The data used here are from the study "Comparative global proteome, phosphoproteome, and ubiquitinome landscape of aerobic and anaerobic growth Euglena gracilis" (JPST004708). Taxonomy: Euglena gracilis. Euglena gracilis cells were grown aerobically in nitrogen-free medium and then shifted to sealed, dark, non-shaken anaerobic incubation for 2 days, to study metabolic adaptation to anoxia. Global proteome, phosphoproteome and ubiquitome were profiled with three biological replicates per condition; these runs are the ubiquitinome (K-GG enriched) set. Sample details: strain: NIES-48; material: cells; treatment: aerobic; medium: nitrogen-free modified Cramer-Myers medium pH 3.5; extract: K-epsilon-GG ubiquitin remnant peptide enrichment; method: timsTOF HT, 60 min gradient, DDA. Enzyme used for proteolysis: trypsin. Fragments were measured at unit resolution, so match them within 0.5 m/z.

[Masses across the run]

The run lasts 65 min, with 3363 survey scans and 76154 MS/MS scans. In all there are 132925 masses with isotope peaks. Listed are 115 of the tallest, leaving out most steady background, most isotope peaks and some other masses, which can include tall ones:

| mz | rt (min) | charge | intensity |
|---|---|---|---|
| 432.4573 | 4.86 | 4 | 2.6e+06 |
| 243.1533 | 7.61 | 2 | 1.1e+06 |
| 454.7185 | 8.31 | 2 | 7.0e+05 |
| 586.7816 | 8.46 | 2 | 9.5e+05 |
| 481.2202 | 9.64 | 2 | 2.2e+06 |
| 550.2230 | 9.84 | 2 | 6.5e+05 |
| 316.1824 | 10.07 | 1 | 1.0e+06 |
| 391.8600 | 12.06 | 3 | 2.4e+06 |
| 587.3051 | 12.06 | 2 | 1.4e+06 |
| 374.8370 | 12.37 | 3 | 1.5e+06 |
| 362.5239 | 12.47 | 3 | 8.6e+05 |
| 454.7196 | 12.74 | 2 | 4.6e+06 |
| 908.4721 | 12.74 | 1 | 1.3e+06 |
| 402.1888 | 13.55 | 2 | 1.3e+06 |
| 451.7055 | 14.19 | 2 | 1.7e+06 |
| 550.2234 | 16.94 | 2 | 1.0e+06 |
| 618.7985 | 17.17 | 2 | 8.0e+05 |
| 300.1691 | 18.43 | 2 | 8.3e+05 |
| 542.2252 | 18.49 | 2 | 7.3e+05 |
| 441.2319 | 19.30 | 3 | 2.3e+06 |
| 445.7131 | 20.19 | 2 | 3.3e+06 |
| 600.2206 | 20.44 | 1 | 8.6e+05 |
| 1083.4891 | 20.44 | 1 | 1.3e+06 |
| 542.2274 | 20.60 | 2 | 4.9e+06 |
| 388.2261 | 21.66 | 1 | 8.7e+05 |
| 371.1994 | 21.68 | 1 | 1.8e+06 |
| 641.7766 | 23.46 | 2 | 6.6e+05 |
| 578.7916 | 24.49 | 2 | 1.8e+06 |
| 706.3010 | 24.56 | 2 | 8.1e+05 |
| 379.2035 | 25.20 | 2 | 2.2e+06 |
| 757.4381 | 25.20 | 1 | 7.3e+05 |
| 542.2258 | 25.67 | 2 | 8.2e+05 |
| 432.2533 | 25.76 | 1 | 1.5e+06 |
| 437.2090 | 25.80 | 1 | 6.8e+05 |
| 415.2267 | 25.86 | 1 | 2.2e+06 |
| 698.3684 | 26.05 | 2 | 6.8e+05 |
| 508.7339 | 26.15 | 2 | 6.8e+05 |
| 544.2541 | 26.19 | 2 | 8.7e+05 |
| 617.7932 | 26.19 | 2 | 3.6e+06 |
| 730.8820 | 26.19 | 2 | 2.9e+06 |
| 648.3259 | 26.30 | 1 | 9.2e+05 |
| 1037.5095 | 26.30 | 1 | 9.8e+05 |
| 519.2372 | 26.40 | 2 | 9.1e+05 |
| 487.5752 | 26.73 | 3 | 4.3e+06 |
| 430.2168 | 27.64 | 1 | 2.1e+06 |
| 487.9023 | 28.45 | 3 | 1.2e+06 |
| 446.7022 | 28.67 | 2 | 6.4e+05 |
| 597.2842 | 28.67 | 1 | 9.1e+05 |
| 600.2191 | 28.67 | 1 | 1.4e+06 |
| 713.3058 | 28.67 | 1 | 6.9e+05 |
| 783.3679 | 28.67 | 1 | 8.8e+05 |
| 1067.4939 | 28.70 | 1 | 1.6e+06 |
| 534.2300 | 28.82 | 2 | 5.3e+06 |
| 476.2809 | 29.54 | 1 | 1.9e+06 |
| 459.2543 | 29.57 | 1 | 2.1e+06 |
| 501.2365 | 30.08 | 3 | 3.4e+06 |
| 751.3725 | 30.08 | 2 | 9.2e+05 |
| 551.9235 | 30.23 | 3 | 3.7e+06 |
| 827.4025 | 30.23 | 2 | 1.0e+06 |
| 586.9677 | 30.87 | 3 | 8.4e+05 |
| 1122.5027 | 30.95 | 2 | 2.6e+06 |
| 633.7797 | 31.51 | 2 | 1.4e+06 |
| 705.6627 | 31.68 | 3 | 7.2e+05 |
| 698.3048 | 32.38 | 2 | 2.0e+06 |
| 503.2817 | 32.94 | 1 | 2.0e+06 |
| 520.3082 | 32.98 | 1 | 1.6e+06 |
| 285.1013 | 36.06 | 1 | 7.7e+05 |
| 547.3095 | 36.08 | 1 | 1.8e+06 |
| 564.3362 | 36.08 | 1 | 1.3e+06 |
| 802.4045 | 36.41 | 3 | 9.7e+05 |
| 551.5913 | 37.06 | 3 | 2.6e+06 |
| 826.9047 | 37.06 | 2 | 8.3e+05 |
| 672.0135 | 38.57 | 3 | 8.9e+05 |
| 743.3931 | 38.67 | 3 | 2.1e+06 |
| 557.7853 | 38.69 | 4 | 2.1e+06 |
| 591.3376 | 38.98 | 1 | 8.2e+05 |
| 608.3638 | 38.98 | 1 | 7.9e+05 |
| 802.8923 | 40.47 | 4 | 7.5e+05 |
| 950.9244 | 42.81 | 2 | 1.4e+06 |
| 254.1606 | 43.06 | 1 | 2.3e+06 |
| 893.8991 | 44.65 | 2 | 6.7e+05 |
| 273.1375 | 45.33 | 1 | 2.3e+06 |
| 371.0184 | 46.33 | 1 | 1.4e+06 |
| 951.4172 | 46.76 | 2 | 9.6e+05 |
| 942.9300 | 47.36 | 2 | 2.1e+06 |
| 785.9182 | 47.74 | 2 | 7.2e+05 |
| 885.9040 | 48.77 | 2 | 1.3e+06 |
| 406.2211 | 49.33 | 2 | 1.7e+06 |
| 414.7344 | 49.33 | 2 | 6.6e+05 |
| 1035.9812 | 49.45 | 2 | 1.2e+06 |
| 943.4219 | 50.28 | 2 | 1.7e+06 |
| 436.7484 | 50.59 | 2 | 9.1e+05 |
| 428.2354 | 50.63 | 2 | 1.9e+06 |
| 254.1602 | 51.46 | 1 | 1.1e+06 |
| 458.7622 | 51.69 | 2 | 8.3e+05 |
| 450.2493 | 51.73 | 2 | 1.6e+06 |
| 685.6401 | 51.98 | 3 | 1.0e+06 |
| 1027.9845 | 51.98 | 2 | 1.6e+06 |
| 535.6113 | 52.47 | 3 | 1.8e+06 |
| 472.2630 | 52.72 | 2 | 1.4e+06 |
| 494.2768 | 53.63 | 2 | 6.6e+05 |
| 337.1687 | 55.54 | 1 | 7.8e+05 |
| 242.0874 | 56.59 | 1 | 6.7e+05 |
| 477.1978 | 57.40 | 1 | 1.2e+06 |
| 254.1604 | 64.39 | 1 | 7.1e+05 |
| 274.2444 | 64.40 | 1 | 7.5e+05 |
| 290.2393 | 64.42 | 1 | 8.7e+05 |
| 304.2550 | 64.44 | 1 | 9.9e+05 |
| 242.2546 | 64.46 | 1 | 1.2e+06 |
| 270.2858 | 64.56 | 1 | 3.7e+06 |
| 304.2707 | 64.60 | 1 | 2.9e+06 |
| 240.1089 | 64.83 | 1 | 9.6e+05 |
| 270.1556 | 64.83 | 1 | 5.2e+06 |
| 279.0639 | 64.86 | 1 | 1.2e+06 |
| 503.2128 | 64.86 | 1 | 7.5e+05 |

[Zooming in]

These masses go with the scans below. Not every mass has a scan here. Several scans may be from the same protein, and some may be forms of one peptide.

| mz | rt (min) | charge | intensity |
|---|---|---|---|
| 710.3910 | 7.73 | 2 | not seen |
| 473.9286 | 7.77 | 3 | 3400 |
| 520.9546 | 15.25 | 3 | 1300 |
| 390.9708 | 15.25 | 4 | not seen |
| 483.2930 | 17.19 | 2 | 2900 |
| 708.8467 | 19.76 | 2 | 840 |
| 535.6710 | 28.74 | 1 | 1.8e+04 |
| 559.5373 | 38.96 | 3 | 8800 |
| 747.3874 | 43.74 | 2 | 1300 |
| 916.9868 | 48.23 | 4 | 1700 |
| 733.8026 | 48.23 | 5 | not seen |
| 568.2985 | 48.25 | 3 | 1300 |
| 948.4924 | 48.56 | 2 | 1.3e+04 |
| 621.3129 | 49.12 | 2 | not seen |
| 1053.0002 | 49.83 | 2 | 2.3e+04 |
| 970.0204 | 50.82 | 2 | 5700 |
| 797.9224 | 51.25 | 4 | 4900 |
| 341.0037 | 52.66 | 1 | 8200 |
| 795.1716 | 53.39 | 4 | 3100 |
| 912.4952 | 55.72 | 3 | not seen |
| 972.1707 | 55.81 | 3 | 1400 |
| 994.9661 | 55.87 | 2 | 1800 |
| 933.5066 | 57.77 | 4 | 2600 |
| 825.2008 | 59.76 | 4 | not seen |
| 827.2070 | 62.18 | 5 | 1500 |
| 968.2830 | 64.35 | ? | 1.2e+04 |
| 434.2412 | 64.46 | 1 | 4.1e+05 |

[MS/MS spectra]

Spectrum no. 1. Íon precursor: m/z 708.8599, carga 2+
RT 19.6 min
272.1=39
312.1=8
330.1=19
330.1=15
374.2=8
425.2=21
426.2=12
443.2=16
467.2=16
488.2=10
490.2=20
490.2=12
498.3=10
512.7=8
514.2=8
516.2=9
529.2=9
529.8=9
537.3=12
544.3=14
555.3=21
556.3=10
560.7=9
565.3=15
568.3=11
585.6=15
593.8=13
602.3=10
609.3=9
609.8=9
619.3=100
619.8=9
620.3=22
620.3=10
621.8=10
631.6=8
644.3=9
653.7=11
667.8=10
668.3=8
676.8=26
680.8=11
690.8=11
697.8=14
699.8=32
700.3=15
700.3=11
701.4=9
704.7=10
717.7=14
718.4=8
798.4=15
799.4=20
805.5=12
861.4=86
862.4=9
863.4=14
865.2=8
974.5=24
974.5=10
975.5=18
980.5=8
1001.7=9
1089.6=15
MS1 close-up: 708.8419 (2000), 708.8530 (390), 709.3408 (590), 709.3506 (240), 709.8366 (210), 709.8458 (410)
Fragment matches: 272.1 (y2) | 312.1 (b3-H2O) | 330.1 (b3) | 425.2 (b4-H2O) | 443.2 (b4) | 490.2 (y4) | 544.3 (y8++) | 619.3 (y5) | 644.3 (y10++) | 699.8 (p-H2O++) | 798.4 (b6) | 861.4 (y6) | 862.4 (y6 iso1) | 974.5 (y7) | 980.5 (b8-H2O)
Top hit: EAELLK[+114.0429]EAM[+15.9949]PR (99%)
Source protein: Beta-1,3-glucan synthase (GSL2, A0A1W7HIL6, Euglena gracilis)

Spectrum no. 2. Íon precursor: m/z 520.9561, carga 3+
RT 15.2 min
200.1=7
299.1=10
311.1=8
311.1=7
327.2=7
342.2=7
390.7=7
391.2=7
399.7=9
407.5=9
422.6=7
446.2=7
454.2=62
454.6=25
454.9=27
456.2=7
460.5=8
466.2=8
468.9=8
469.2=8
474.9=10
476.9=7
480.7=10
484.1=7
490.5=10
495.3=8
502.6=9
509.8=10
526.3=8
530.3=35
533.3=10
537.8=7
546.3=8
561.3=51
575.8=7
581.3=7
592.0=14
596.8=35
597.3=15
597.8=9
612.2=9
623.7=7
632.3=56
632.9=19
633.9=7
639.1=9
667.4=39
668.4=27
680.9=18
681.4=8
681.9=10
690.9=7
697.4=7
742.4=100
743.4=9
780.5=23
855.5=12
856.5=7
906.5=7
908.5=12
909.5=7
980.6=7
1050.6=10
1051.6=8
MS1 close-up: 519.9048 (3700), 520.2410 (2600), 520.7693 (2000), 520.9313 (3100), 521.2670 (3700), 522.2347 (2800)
Fragment matches: 390.7 (y5++) | 454.2 (y12+++) | 490.5 (y7++) | 530.3 (y3) | 561.3 (y9++) | 596.8 (y10++) | 632.3 (y11++) | 667.4 (y4) | 680.9 (y12++) | 780.5 (y5) | 908.5 (y6) | 909.5 (y6 iso1) | 1050.6 (y8) | 1051.6 (y8 iso1)
Top hit: EAPAAAAAQIHK[+114.0429]IR (99%)
Source protein: 40S small subunit ribosomal protein uS10 (A0A7L5NSX9, Euglena gracilis)

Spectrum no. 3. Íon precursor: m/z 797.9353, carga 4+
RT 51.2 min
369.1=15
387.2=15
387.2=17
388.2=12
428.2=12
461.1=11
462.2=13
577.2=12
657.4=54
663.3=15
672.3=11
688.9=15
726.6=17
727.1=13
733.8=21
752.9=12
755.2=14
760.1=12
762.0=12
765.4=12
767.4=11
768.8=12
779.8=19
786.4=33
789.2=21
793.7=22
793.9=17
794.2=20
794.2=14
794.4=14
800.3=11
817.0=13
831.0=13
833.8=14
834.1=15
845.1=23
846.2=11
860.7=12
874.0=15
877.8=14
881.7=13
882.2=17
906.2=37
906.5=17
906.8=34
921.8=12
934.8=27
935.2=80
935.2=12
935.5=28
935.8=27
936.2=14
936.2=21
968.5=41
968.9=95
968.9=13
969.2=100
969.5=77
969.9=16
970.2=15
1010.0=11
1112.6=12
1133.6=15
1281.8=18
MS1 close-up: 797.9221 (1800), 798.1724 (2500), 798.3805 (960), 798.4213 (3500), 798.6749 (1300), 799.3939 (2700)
Fragment matches: 369.1 (b4-H2O) | 387.2 (b4) | 657.4 (y6) | 672.3 (b7-H2O) | 752.9 (y14++) | 786.4 (y7) | 793.7 (p-H2O++++) | 817.0 (y15++) | 834.1 (b15-H2O++ or y22+++) | 874.0 (y16++) | 906.2 (y24+++) | 906.8 (b16++) | 935.2 (y25+++) | 968.9 (y26+++) | 1133.6 (b21++)
Top hit: DGLTSSEYITKTFLQKAGIIVHEPTVVNK (90%)
Source protein: Ubiquinol-cytochrome-c reductase complex core protein 2, mitochondrial (P43265, Euglena gracilis)

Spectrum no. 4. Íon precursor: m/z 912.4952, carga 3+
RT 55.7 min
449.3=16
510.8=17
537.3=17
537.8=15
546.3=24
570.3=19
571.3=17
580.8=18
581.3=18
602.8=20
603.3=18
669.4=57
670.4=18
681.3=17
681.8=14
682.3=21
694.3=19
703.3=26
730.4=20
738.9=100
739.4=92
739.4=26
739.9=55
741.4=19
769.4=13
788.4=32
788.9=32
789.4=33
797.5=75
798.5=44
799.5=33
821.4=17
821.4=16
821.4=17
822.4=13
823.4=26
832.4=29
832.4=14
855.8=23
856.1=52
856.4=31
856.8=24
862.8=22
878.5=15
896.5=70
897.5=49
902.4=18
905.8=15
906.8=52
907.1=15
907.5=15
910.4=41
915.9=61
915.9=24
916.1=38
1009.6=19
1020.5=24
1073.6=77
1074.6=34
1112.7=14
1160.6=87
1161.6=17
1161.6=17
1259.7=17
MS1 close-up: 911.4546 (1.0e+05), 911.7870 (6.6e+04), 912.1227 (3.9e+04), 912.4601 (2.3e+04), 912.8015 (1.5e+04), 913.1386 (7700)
Fragment matches: 510.8 (b10++) | 546.3 (b11++) | 580.8 (y11++) | 602.8 (b12++) | 703.3 (b14++) | 738.9 (b15++) | 788.9 (b16++) | 821.4 (b8) | 832.4 (b17++) | 906.8 (p-H2O+++) | 1020.5 (b10) | 1073.6 (y10) | 1074.6 (y10 iso1) | 1160.6 (y11) | 1161.6 (y11 iso1) | 1259.7 (y12)
Top hit: EHAASLVIAQALSNAVSPVLNTSFAPK (90%)
Source protein: Ubiquinol-cytochrome-c reductase complex core protein 2, mitochondrial (P43265, Euglena gracilis)

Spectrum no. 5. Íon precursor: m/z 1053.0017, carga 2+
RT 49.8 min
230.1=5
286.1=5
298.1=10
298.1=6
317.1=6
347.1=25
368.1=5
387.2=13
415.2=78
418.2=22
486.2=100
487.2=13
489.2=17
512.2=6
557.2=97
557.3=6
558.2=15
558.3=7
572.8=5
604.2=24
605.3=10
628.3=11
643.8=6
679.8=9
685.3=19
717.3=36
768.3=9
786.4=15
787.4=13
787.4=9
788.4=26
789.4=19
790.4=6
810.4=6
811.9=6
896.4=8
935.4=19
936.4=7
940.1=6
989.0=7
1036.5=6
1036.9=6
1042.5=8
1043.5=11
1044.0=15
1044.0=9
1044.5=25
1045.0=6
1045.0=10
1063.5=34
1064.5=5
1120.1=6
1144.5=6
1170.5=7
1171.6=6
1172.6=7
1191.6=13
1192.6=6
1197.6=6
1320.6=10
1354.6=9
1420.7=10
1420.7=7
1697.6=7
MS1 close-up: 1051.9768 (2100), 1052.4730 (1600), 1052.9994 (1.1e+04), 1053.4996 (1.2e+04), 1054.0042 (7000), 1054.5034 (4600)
Fragment matches: 298.1 (b2-H2O) | 347.1 (y3) | 387.2 (a3) | 415.2 (b3) | 418.2 (y4) | 486.2 (b4) | 487.2 (b4 iso1) | 489.2 (y5) | 557.2 (b5) | 604.2 (y6) | 605.3 (y6 iso1) | 685.3 (b6) | 717.3 (y7) | 768.3 (b7-H2O) | 786.4 (b7) | 788.4 (y8) | 810.4 (y16++) | 896.4 (b8-H2O) | 935.4 (y9) | 936.4 (y9 iso1) | 989.0 (y19++) | 1042.5 (b9) | 1044.0 (p-H2O++) | 1063.5 (y11) | 1064.5 (y11 iso1) | 1170.5 (b11) | 1171.6 (b11 iso1) | 1191.6 (y12) | 1192.6 (y12 iso1) | 1420.7 (y14)
Top hit: [+42.0106]-SWVAAQTQQGAFALDAADGR (99%)
Source protein: Cytoskeletal protein (Q39721, Euglena gracilis)

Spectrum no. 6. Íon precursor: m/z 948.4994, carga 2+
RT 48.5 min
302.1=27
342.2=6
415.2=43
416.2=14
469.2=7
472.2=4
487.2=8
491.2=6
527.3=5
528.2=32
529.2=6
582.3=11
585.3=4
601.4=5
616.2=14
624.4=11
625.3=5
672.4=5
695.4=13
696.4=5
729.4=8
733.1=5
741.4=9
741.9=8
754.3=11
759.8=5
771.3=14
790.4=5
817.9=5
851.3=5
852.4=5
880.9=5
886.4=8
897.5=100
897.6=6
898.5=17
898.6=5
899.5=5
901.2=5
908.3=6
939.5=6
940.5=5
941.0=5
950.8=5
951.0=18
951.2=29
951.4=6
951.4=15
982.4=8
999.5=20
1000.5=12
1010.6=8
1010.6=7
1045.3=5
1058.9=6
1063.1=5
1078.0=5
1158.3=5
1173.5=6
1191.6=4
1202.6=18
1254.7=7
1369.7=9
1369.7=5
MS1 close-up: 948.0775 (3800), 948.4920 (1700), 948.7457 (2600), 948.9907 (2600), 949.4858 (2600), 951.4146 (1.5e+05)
Fragment matches: 302.1 (b3) | 342.2 (y3-NH3) | 415.2 (b4) | 416.2 (b4 iso1) | 528.2 (b5) | 529.2 (b5 iso1) | 601.4 (y5) | 624.4 (b6-H2O) | 672.4 (y6) | 729.4 (y7) | 741.4 (y14++) | 754.3 (b7-NH3) | 771.3 (b7) | 886.4 (b8) | 897.5 (y9) | 939.5 (p-H2O++) | 982.4 (b9-NH3) | 999.5 (b9) | 1000.5 (b9 iso1) | 1010.6 (y10) | 1254.7 (y12)
Top hit: DGEIINEDLPAGAELIVK (99%)
Source protein: Cytochrome f, chloroplastic (petA, Q8GZR2, Euglena gracilis)

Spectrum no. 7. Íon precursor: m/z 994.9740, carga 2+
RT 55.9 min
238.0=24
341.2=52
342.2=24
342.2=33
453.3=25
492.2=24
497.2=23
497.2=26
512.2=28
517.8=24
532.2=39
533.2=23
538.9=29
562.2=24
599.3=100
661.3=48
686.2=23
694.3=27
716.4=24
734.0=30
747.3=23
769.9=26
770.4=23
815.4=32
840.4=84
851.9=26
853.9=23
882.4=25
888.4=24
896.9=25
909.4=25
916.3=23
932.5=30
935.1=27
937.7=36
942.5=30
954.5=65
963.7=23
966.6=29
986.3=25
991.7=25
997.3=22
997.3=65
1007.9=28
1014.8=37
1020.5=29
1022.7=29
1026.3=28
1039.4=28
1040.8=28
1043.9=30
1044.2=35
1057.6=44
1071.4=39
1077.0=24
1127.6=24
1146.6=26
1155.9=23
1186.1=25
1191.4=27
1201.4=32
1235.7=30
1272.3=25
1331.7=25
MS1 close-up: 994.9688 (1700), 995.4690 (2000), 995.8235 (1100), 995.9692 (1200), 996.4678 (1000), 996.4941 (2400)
Fragment matches: 341.2 (a4) | 512.2 (y4) | 532.2 (b5) | 599.3 (y5) | 661.3 (b6) | 747.3 (a7) | 840.4 (y8) | 888.4 (b8) | 937.7 (y17++) | 954.5 (y9)
Top hit: DGPVYENIFNAGISSFMK (99%)
Source protein: Ubiquinol-cytochrome-c reductase complex core protein 2, mitochondrial (P43265, Euglena gracilis)

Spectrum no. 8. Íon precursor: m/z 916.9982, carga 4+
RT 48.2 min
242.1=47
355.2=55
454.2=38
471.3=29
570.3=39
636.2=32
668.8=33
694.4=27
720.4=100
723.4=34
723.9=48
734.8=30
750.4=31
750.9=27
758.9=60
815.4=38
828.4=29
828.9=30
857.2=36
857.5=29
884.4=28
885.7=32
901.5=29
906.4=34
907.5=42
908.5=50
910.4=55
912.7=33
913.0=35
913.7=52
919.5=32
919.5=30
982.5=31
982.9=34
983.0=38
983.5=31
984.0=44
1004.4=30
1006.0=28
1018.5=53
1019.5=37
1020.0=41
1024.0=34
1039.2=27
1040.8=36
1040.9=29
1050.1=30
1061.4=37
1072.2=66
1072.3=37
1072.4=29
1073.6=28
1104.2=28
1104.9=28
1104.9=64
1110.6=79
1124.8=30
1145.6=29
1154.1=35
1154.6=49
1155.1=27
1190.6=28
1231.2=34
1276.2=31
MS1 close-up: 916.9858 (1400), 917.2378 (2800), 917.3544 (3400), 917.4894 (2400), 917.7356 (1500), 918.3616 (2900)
Fragment matches: 242.1 (b3) | 355.2 (b4) | 454.2 (b5) | 720.4 (b7) | 723.4 (b14++) | 758.9 (b15++) | 815.4 (b16++) | 983.0 (y18++) | 1018.5 (y19++) | 1104.2 (y31+++) | 1110.6 (y21++) | 1154.6 (y22++)
Top hit: AGIIVHEPTVVNKSAIAFTVEGFRDTLAQPAVADK (90%)
Source protein: Ubiquinol-cytochrome-c reductase complex core protein 2, mitochondrial (P43265, Euglena gracilis)

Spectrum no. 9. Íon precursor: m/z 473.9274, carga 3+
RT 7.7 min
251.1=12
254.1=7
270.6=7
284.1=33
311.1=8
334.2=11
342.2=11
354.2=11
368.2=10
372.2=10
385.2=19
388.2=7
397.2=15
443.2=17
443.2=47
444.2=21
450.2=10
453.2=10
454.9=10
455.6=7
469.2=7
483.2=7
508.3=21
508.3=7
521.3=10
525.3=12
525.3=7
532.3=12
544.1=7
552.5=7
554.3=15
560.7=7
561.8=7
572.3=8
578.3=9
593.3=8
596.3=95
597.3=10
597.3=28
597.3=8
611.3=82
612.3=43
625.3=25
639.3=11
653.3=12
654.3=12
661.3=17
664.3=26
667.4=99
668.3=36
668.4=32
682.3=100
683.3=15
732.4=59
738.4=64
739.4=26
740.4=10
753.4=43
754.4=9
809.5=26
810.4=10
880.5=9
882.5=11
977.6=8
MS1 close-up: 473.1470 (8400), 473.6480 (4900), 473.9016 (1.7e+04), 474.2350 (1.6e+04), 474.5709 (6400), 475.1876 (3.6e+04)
Fragment matches: 284.1 (y2) | 334.2 (y6++) | 342.2 (b6++) | 354.2 (b2-H2O) | 368.2 (b7-H2O++) | 372.2 (b2) | 397.2 (y3) | 443.2 (b3) | 508.3 (y4-NH3) | 525.3 (y4) | 578.3 (y5-H2O) | 593.3 (b5-H2O) | 596.3 (y5) | 597.3 (y5 iso1) | 611.3 (b5) | 612.3 (b5 iso1) | 664.3 (b6-H2O) | 667.4 (y6) | 668.3 (y6 iso1) | 682.3 (b6) | 683.3 (b6 iso1) | 738.4 (y7) | 739.4 (y7 iso1) | 753.4 (b7) | 754.4 (b7 iso1) | 809.5 (y8) | 810.4 (y8 iso1) | 880.5 (y9) | 977.6 (y10)
Top hit: K[+114.0429]EAPAAAAAQIHK (99%)
Source protein: 40S small subunit ribosomal protein uS10 (A0A7L5NSX9, Euglena gracilis)

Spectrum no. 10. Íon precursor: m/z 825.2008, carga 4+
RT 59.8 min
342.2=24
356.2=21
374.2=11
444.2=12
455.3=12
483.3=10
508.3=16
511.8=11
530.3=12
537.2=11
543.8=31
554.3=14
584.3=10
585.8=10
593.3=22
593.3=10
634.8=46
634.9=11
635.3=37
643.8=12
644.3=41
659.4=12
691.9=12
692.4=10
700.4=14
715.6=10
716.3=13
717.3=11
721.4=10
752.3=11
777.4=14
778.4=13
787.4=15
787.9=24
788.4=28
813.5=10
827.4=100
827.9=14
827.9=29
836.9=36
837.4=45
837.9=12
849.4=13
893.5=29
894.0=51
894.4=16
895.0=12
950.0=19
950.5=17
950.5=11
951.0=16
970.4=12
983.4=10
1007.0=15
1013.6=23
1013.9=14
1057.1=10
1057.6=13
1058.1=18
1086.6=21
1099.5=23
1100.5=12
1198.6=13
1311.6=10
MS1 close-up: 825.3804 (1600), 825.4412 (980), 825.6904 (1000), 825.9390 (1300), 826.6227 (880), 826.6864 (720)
Fragment matches: none made
Top hit: unknown

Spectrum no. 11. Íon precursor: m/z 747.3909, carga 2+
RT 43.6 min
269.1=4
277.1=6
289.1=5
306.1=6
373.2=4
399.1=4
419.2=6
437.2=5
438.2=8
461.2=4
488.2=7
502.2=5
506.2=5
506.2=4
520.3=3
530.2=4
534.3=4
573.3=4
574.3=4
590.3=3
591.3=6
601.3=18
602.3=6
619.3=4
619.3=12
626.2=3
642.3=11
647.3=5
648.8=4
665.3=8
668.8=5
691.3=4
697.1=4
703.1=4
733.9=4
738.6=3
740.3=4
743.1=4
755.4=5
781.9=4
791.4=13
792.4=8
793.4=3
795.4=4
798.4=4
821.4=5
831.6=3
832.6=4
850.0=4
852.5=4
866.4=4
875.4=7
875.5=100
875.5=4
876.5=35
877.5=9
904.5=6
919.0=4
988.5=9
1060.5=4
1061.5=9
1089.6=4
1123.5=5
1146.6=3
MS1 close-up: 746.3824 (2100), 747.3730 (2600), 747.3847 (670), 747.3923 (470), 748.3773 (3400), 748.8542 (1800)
Fragment matches: 289.1 (y2) | 438.2 (y8++) | 488.2 (b5-H2O) | 502.2 (y5) | 506.2 (b5) | 591.3 (a6) | 601.3 (b6-H2O) | 619.3 (b6) | 665.3 (y6) | 875.5 (y8) | 988.5 (y9) | 1089.6 (y10) | 1146.6 (y11)
Top hit: AEFGTLPIYVGGNR (99%)
Source protein: Cytochrome f, chloroplastic (petA, Q8GZR2, Euglena gracilis)

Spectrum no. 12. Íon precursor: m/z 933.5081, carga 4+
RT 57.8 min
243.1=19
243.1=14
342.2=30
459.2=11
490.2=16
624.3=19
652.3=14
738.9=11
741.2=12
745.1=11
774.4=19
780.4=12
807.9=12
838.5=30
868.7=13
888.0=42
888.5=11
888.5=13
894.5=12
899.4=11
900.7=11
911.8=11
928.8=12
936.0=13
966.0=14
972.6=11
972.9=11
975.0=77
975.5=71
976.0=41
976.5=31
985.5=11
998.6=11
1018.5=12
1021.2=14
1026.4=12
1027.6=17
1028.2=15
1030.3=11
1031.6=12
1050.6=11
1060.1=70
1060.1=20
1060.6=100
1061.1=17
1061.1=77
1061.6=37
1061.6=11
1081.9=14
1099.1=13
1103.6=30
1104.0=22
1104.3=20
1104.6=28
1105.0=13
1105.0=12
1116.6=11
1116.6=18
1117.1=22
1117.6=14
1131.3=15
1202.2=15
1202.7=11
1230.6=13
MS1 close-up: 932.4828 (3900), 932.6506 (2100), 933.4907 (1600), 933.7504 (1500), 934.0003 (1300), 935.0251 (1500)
Fragment matches: 243.1 (b2) | 342.2 (b3) | 652.3 (b5) | 745.1 (y22+++) | 774.4 (y15++) | 780.4 (b6) | 838.5 (y16++) | 888.0 (y17++) | 975.0 (y19++) | 1027.6 (y30+++) | 1031.6 (y20++) | 1060.6 (y21++) | 1081.9 (y31+++ or b30+++) | 1117.1 (y22++) | 1202.2 (y24++) | 1230.6 (b10)
Top hit: LEVFYQAYDTVGLIGLSSVQASNAQLKAFKAALSK (90%)
Source protein: Ubiquinol-cytochrome-c reductase complex core protein 2, mitochondrial (P43265, Euglena gracilis)

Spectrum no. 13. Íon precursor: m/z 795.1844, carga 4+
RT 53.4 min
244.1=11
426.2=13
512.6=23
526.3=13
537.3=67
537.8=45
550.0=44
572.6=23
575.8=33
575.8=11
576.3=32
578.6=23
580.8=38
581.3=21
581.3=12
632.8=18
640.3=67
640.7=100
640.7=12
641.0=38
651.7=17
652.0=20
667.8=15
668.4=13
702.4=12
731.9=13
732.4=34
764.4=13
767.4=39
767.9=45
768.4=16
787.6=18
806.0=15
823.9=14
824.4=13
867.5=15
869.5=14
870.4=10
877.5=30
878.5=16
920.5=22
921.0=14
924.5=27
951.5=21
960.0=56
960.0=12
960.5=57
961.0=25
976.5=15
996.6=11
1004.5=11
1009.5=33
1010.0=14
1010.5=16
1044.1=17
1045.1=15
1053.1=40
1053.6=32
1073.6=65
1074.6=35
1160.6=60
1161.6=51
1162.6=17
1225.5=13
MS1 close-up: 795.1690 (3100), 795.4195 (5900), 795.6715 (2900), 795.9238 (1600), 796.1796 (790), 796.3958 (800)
Relative to scan 4, the neutral mass is about 442.24 Da heavier. Recurring here: that scan's y10, y11 and y11++. Moved by the same mass, divided by the ion's charge: that scan's b11++ to 767.4 (b15++ here), b12++ to 823.9 (b16++ here), b14++ to 924.5 (b18++ here), b16++ to 1009.5 (b20++ here), b17++ to 1053.1 (b21++ here).
Fragment matches: 244.1 (y2) | 426.2 (b4-NH3 or b8++) | 526.3 (b10++) | 537.3 (y10++) | 550.0 (b16+++) | 575.8 (b11++) | 580.8 (y11++) | 640.7 (b19+++) | 732.4 (b14++) | 764.4 (y7) | 767.4 (b15++) | 823.9 (b16++) | 867.5 (b17++) | 877.5 (y8) | 878.5 (y8 iso1) | 920.5 (b9-H2O) | 924.5 (b18++) | 960.5 (b19++) | 976.5 (y9) | 1009.5 (b20++) | 1044.1 (b21-H2O++) | 1053.1 (b21++) | 1073.6 (y10) | 1074.6 (y10 iso1) | 1160.6 (y11) | 1161.6 (y11 iso1)
Top hit: SNLKEHAASLVIAQALSNAVSPVLNTSFAPK (99%)
Source protein: Ubiquinol-cytochrome-c reductase complex core protein 2, mitochondrial (P43265, Euglena gracilis)

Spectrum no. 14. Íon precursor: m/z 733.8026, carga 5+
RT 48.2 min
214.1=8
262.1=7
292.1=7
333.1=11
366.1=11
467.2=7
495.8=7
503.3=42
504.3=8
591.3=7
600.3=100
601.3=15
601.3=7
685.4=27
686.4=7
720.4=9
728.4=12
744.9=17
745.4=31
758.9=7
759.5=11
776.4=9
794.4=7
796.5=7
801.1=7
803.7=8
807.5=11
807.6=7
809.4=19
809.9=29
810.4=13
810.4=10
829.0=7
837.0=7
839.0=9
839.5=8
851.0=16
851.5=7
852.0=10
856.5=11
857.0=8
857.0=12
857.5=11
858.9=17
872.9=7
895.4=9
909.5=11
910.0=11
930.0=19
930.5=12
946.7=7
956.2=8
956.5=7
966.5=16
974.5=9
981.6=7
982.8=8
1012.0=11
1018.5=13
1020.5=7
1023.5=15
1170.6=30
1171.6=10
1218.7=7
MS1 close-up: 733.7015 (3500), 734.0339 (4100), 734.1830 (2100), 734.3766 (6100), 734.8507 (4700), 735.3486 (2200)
The same neutral mass as scan 8, at another charge and at about the same time. Shared peaks include scan 8's b7, b15++ and y19++.
Fragment matches: 214.1 (a3) | 262.1 (y2) | 333.1 (y3) | 503.3 (y5) | 504.3 (y5 iso1) | 591.3 (b6) | 600.3 (y6) | 601.3 (y6 iso1) | 720.4 (b7) | 728.4 (y7) | 744.9 (y14++) | 758.9 (b15++) | 809.4 (y15++) | 851.0 (b17++) | 858.9 (y16++) | 895.4 (y9-NH3) | 910.0 (y17++) | 1018.5 (y19++)
Top hit: AGIIVHEPTVVNKSAIAFTVEGFRDTLAQPAVADK (99%)
Source protein: Ubiquinol-cytochrome-c reductase complex core protein 2, mitochondrial (P43265, Euglena gracilis)

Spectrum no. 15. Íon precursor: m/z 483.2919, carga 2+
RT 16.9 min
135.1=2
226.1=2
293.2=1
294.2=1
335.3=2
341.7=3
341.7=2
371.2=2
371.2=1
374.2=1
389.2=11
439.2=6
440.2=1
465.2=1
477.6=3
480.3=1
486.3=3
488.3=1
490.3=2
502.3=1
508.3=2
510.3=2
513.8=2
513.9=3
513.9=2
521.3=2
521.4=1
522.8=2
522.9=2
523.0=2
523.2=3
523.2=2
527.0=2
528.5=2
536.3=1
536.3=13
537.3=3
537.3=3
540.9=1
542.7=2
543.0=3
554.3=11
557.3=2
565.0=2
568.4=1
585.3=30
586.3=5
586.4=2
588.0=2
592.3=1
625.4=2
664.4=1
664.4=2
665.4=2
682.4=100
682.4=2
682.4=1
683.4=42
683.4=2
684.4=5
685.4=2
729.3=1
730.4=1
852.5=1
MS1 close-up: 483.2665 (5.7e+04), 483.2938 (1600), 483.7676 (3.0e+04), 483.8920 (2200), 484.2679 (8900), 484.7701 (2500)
Fragment matches: 341.7 (y5++) | 389.2 (y2) | 585.3 (y4) | 586.3 (y4 iso1) | 664.4 (y5-H2O) | 665.4 (y5-NH3) | 682.4 (y5)
Top hit: [+42.0106]-AGIPPVK[+114.0429]K (85%); [+42.0106]-AGIPPVKK[+114.0429] (5%)
The peaks do not settle the modification site.
Source protein: 40S small subunit ribosomal protein uS10 (A0A7L5NSX9, Euglena gracilis)

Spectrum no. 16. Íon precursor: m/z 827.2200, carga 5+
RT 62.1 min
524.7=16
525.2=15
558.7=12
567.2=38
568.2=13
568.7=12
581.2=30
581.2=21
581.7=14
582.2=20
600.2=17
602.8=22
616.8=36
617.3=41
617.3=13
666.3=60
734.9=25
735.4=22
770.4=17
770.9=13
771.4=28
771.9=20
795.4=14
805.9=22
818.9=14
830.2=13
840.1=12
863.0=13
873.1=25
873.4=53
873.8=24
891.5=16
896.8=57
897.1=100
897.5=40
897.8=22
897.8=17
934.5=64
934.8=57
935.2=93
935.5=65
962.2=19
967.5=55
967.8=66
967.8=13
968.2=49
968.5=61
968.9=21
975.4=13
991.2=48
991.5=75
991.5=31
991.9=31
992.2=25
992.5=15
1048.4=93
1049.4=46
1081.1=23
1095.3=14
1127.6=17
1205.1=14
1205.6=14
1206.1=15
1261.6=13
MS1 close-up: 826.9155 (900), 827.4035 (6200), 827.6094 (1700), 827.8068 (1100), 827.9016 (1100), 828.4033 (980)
Fragment matches: 581.2 (b10++) | 616.8 (b11++) | 666.3 (b12++) | 795.4 (y7) | 873.4 (y24+++) | 897.1 (y25+++) | 934.5 (b8) | 934.8 (y26+++) | 967.8 (y27+++) | 991.5 (y28+++) | 1048.4 (b9) | 1049.4 (b9 iso1) | 1081.1 (y20++) | 1205.6 (b22++) | 1261.6 (b23++)
Top hit: WDAHYGFGNIAVIATNIEHEAVLAAITDSAWVARAHNK (90%)
Source protein: Ubiquinol-cytochrome-c reductase complex core protein 2, mitochondrial (P43265, Euglena gracilis)

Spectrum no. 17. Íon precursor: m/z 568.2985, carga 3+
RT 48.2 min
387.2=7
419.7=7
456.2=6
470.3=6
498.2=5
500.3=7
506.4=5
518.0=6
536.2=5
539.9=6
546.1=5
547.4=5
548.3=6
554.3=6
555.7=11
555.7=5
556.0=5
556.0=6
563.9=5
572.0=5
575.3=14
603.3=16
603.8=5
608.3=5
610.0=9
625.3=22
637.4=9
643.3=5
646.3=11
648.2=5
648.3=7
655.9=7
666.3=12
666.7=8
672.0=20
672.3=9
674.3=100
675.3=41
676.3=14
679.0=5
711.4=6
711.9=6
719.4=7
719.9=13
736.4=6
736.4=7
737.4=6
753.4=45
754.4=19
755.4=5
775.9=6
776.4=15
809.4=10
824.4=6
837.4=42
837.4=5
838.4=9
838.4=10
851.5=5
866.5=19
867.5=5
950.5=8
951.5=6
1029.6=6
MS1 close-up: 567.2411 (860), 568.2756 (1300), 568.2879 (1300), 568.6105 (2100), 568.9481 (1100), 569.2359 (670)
Fragment matches: 456.2 (b4) | 539.9 (b9++) | 575.3 (a5) | 603.3 (b5) | 608.3 (y5-NH3) | 625.3 (y5) | 646.3 (a6) | 674.3 (b6) | 675.3 (b6 iso1) | 736.4 (y6-NH3) | 753.4 (y6) | 754.4 (y6 iso1) | 837.4 (b7) | 866.5 (y7) | 867.5 (y7 iso1) | 950.5 (b8) | 1029.6 (y8)
Top hit: RDSPFAYLQDILHK (90%)
Source protein: Ubiquinol-cytochrome-c reductase complex core protein 2, mitochondrial (P43265, Euglena gracilis)

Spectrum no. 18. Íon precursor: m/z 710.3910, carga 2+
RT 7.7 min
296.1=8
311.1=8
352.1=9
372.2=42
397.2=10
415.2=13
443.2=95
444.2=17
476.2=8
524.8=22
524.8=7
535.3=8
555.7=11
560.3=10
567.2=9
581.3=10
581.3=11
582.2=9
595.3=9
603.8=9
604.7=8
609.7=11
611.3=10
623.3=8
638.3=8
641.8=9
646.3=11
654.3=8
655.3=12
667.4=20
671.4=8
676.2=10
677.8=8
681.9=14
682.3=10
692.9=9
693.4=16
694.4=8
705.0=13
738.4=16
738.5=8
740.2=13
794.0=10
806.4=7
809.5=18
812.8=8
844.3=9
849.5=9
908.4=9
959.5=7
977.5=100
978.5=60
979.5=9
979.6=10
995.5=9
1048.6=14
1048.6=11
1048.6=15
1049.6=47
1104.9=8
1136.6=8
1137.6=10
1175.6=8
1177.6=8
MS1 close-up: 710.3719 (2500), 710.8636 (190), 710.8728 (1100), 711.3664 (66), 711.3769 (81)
Same neutral mass as scan 9, in a different charge state and at about the same time. Shared peaks include scan 9's b3, b5, b6, y3, y6, y7, y8 and y10.
Fragment matches: 372.2 (b2) | 397.2 (y3) | 415.2 (a3) | 443.2 (b3) | 444.2 (b3 iso1) | 524.8 (y11++) | 611.3 (b5) | 654.3 (a6) | 667.4 (y6) | 682.3 (b6) | 738.4 (y7) | 806.4 (b8-H2O) | 809.5 (y8) | 959.5 (y10-H2O) | 977.5 (y10) | 978.5 (y10 iso1) | 995.5 (a10) | 1048.6 (y11) | 1136.6 (b11) | 1177.6 (y12)
Top hit: K[+114.0429]EAPAAAAAQIHK (99%)
Source protein: 40S small subunit ribosomal protein uS10 (A0A7L5NSX9, Euglena gracilis)

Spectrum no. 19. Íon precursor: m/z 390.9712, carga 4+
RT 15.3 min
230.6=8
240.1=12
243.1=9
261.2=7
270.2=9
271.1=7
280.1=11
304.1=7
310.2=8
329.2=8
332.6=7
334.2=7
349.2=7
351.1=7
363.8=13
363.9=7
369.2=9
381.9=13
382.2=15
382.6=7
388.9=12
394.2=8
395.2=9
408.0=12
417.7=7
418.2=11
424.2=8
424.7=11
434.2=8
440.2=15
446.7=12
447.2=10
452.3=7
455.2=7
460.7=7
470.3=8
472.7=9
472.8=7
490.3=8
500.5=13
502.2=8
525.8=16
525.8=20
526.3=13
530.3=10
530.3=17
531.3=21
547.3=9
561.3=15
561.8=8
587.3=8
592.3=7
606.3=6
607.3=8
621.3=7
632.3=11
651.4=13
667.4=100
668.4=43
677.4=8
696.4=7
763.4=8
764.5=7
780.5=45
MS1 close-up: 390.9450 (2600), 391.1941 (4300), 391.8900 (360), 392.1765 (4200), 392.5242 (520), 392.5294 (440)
The same neutral mass as scan 2, at another charge and at about the same time. Recurring here: that scan's y3, y4, y5, y7++, y9++ and y11++.
Fragment matches: 270.2 (a3 or y2-H2O) | 280.1 (b3-H2O) | 334.2 (y4++) | 369.2 (b4) | 440.2 (b5) | 490.3 (y7++) | 525.8 (y8++) | 530.3 (y3) | 561.3 (y9++) | 632.3 (y11++) | 667.4 (y4) | 668.4 (y4 iso1) | 780.5 (y5)
Top hit: EAPAAAAAQIHK[+114.0429]IR (99%)
Source protein: 40S small subunit ribosomal protein uS10 (A0A7L5NSX9, Euglena gracilis)

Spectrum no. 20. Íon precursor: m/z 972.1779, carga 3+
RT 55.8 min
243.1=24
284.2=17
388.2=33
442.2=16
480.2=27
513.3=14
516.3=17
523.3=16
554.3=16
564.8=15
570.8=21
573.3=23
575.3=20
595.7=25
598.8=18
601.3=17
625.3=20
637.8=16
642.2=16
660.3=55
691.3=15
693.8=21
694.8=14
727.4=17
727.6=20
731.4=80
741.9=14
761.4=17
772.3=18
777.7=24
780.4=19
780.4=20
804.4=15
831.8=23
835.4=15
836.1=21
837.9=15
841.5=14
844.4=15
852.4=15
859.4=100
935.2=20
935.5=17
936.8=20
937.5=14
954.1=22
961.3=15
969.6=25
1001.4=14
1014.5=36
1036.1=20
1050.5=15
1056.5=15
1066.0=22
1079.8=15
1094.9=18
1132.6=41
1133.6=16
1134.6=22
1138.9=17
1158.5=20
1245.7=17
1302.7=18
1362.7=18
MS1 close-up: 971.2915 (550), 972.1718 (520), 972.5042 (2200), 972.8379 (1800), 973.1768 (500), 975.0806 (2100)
Fragment matches: 243.1 (b2) | 388.2 (y3) | 442.2 (y4-NH3) | 523.3 (y10++) | 573.3 (y5) | 660.3 (y6) | 731.4 (y7) | 780.4 (b6) | 835.4 (b15++) | 841.5 (y8-H2O) | 859.4 (y8) | 935.5 (b17++) | 1014.5 (b8) | 1132.6 (y11) | 1133.6 (y11 iso1) | 1245.7 (y12) | 1302.7 (y13)
Top hit: LEVFYQAYDTVGLIGLSSVQASNAQLK (99%)
Source protein: Ubiquinol-cytochrome-c reductase complex core protein 2, mitochondrial (P43265, Euglena gracilis)

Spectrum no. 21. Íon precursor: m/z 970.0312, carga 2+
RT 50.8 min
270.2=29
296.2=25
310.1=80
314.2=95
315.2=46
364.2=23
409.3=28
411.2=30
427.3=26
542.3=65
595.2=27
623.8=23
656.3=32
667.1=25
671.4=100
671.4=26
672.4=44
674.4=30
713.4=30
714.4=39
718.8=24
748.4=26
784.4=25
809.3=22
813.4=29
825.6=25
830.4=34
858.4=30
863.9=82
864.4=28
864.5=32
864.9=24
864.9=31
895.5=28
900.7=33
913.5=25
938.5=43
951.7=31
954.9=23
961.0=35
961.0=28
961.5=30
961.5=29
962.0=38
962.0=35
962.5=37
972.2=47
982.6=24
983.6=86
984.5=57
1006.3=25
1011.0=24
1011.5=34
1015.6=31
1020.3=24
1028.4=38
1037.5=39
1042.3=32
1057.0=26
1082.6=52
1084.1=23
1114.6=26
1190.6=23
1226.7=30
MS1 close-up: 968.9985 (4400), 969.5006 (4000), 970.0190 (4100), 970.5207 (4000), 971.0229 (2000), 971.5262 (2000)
Fragment matches: 296.2 (b3-H2O) | 310.1 (y2) | 314.2 (b3) | 409.3 (b4-H2O) | 427.3 (b4) | 542.3 (b5) | 656.3 (b6) | 671.4 (y5) | 713.4 (b7) | 784.4 (y6) | 813.4 (y15++) | 863.9 (y16++) | 895.5 (y7-NH3) | 938.5 (b10-H2O) | 961.0 (p-H2O++) | 983.6 (y8) | 984.5 (y8 iso1) | 1082.6 (y9) | 1226.7 (y11)
Top hit: VITLDNGGSVAQLTFLYK (99%)
Source protein: Ubiquinol-cytochrome-c reductase complex core protein 2, mitochondrial (P43265, Euglena gracilis)

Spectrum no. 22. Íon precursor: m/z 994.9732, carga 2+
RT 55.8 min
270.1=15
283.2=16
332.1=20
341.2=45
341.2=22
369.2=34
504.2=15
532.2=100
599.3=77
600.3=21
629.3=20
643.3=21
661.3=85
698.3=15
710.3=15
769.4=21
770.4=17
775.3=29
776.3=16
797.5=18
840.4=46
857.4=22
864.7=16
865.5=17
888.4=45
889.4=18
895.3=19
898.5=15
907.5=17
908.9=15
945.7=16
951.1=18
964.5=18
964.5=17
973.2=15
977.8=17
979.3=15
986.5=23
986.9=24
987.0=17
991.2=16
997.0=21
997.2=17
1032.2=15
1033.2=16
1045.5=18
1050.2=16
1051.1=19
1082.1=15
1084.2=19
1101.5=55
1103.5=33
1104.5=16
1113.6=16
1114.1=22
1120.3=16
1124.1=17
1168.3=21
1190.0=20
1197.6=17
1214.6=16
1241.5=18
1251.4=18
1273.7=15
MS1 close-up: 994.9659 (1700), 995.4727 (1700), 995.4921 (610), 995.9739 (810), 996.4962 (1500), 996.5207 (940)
Same precursor as scan 7 and at about the same time. The peaks in common include scan 7's b5, b6, b8, y5 and y8.
Fragment matches: 270.1 (b3) | 341.2 (a4) | 369.2 (b4) | 504.2 (a5) | 532.2 (b5) | 599.3 (y5) | 600.3 (y5 iso1) | 643.3 (b6-H2O) | 661.3 (b6) | 769.4 (y7) | 775.3 (b7) | 776.3 (b7 iso1) | 840.4 (y8) | 888.4 (b8) | 889.4 (b8 iso1) | 908.9 (y16++) | 1101.5 (y10) | 1197.6 (y11-NH3) | 1214.6 (y11)
Top hit: DGPVYENIFNAGISSFMK (99%)
Source protein: Ubiquinol-cytochrome-c reductase complex core protein 2, mitochondrial (P43265, Euglena gracilis)

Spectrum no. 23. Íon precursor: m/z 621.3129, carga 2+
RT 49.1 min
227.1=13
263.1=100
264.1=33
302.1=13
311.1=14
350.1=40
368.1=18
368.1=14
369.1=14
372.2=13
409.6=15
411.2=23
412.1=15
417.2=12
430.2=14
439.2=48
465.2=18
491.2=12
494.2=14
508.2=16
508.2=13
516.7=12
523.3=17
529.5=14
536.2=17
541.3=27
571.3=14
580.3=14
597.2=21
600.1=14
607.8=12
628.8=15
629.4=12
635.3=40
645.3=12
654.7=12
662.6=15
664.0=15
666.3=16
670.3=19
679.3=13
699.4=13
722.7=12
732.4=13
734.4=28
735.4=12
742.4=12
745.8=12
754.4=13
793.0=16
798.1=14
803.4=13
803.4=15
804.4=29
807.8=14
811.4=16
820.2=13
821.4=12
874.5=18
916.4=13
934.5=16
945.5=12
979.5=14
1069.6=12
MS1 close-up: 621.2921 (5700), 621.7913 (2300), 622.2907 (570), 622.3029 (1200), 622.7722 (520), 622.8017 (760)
Fragment matches: 263.1 (y2) | 311.1 (b2) | 350.1 (y3) | 368.1 (b3) | 411.2 (a4) | 439.2 (b4) | 508.2 (y5) | 536.2 (b5) | 635.3 (b6) | 734.4 (b7) | 735.4 (b7 iso1) | 803.4 (y8) | 874.5 (y9 or b9-H2O) | 979.5 (b10)
Top hit: FYGAPVVSASPF (99%)
Source protein: Cytoskeletal protein (Q39721, Euglena gracilis)

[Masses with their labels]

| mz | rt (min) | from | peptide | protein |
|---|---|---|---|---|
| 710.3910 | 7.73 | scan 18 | K[+114.0429]EAPAAAAAQIHK | 40S small subunit ribosomal protein uS10 (A0A7L5NSX9) |
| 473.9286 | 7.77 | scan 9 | K[+114.0429]EAPAAAAAQIHK | 40S small subunit ribosomal protein uS10 (A0A7L5NSX9) |
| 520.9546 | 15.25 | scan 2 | EAPAAAAAQIHK[+114.0429]IR | 40S small subunit ribosomal protein uS10 (A0A7L5NSX9) |
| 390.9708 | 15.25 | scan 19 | EAPAAAAAQIHK[+114.0429]IR | 40S small subunit ribosomal protein uS10 (A0A7L5NSX9) |
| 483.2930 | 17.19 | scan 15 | [+42.0106]-AGIPPVK[+114.0429]K (site uncertain) | 40S small subunit ribosomal protein uS10 (A0A7L5NSX9) |
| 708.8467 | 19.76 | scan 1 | EAELLK[+114.0429]EAM[+15.9949]PR | GSL2 |
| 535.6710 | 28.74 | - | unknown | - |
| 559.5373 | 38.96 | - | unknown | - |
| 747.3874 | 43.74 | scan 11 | AEFGTLPIYVGGNR | petA |
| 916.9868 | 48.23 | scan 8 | AGIIVHEPTVVNKSAIAFTVEGFRDTLAQPAVADK | Ubiquinol-cytochrome-c reductase complex core protein 2, mitochondrial (P43265) |
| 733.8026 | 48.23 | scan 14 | AGIIVHEPTVVNKSAIAFTVEGFRDTLAQPAVADK | Ubiquinol-cytochrome-c reductase complex core protein 2, mitochondrial (P43265) |
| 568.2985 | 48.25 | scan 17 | RDSPFAYLQDILHK | Ubiquinol-cytochrome-c reductase complex core protein 2, mitochondrial (P43265) |
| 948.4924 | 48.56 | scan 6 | DGEIINEDLPAGAELIVK | petA |
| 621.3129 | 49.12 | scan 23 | FYGAPVVSASPF | Cytoskeletal protein (Q39721) |
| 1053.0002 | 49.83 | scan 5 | [+42.0106]-SWVAAQTQQGAFALDAADGR | Cytoskeletal protein (Q39721) |
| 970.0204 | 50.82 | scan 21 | VITLDNGGSVAQLTFLYK | Ubiquinol-cytochrome-c reductase complex core protein 2, mitochondrial (P43265) |
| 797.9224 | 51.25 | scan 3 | DGLTSSEYITKTFLQKAGIIVHEPTVVNK | Ubiquinol-cytochrome-c reductase complex core protein 2, mitochondrial (P43265) |
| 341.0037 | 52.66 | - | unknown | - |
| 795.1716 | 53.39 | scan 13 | SNLKEHAASLVIAQALSNAVSPVLNTSFAPK | Ubiquinol-cytochrome-c reductase complex core protein 2, mitochondrial (P43265) |
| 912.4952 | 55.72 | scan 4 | EHAASLVIAQALSNAVSPVLNTSFAPK | Ubiquinol-cytochrome-c reductase complex core protein 2, mitochondrial (P43265) |
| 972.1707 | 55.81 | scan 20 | LEVFYQAYDTVGLIGLSSVQASNAQLK | Ubiquinol-cytochrome-c reductase complex core protein 2, mitochondrial (P43265) |
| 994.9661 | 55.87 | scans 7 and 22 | DGPVYENIFNAGISSFMK | Ubiquinol-cytochrome-c reductase complex core protein 2, mitochondrial (P43265) |
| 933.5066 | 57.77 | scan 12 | LEVFYQAYDTVGLIGLSSVQASNAQLKAFKAALSK | Ubiquinol-cytochrome-c reductase complex core protein 2, mitochondrial (P43265) |
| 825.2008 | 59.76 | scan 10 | unknown | - |
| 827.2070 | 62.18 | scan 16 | WDAHYGFGNIAVIATNIEHEAVLAAITDSAWVARAHNK | Ubiquinol-cytochrome-c reductase complex core protein 2, mitochondrial (P43265) |
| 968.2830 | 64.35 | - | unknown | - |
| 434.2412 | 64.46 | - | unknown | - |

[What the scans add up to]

- Scans 2, 9, 15, 18 and 19: 3 peptides of 40S small subunit ribosomal protein uS10 (A0A7L5NSX9, Euglena gracilis). These scans cover residues 2-23 of its 121 residues.
- Scans 3, 4, 7, 8, 12, 13, 14, 16, 17, 20, 21 and 22: 10 peptides of Ubiquinol-cytochrome-c reductase complex core protein 2, mitochondrial (P43265, Euglena gracilis). These scans cover residues 65-100, 106-156, 187-200, 231-268, 316-346 and 348-382 of its 474 residues.
- Scans 5 and 23: 2 peptides of Cytoskeletal protein (Q39721, Euglena gracilis). These scans cover residues 2-21 and 639-650 of its 650 residues.
- Scans 6 and 11: 2 peptides of Cytochrome f, chloroplastic (petA, Q8GZR2, Euglena gracilis). These scans cover residues 352-365 and 410-427 of its 496 residues.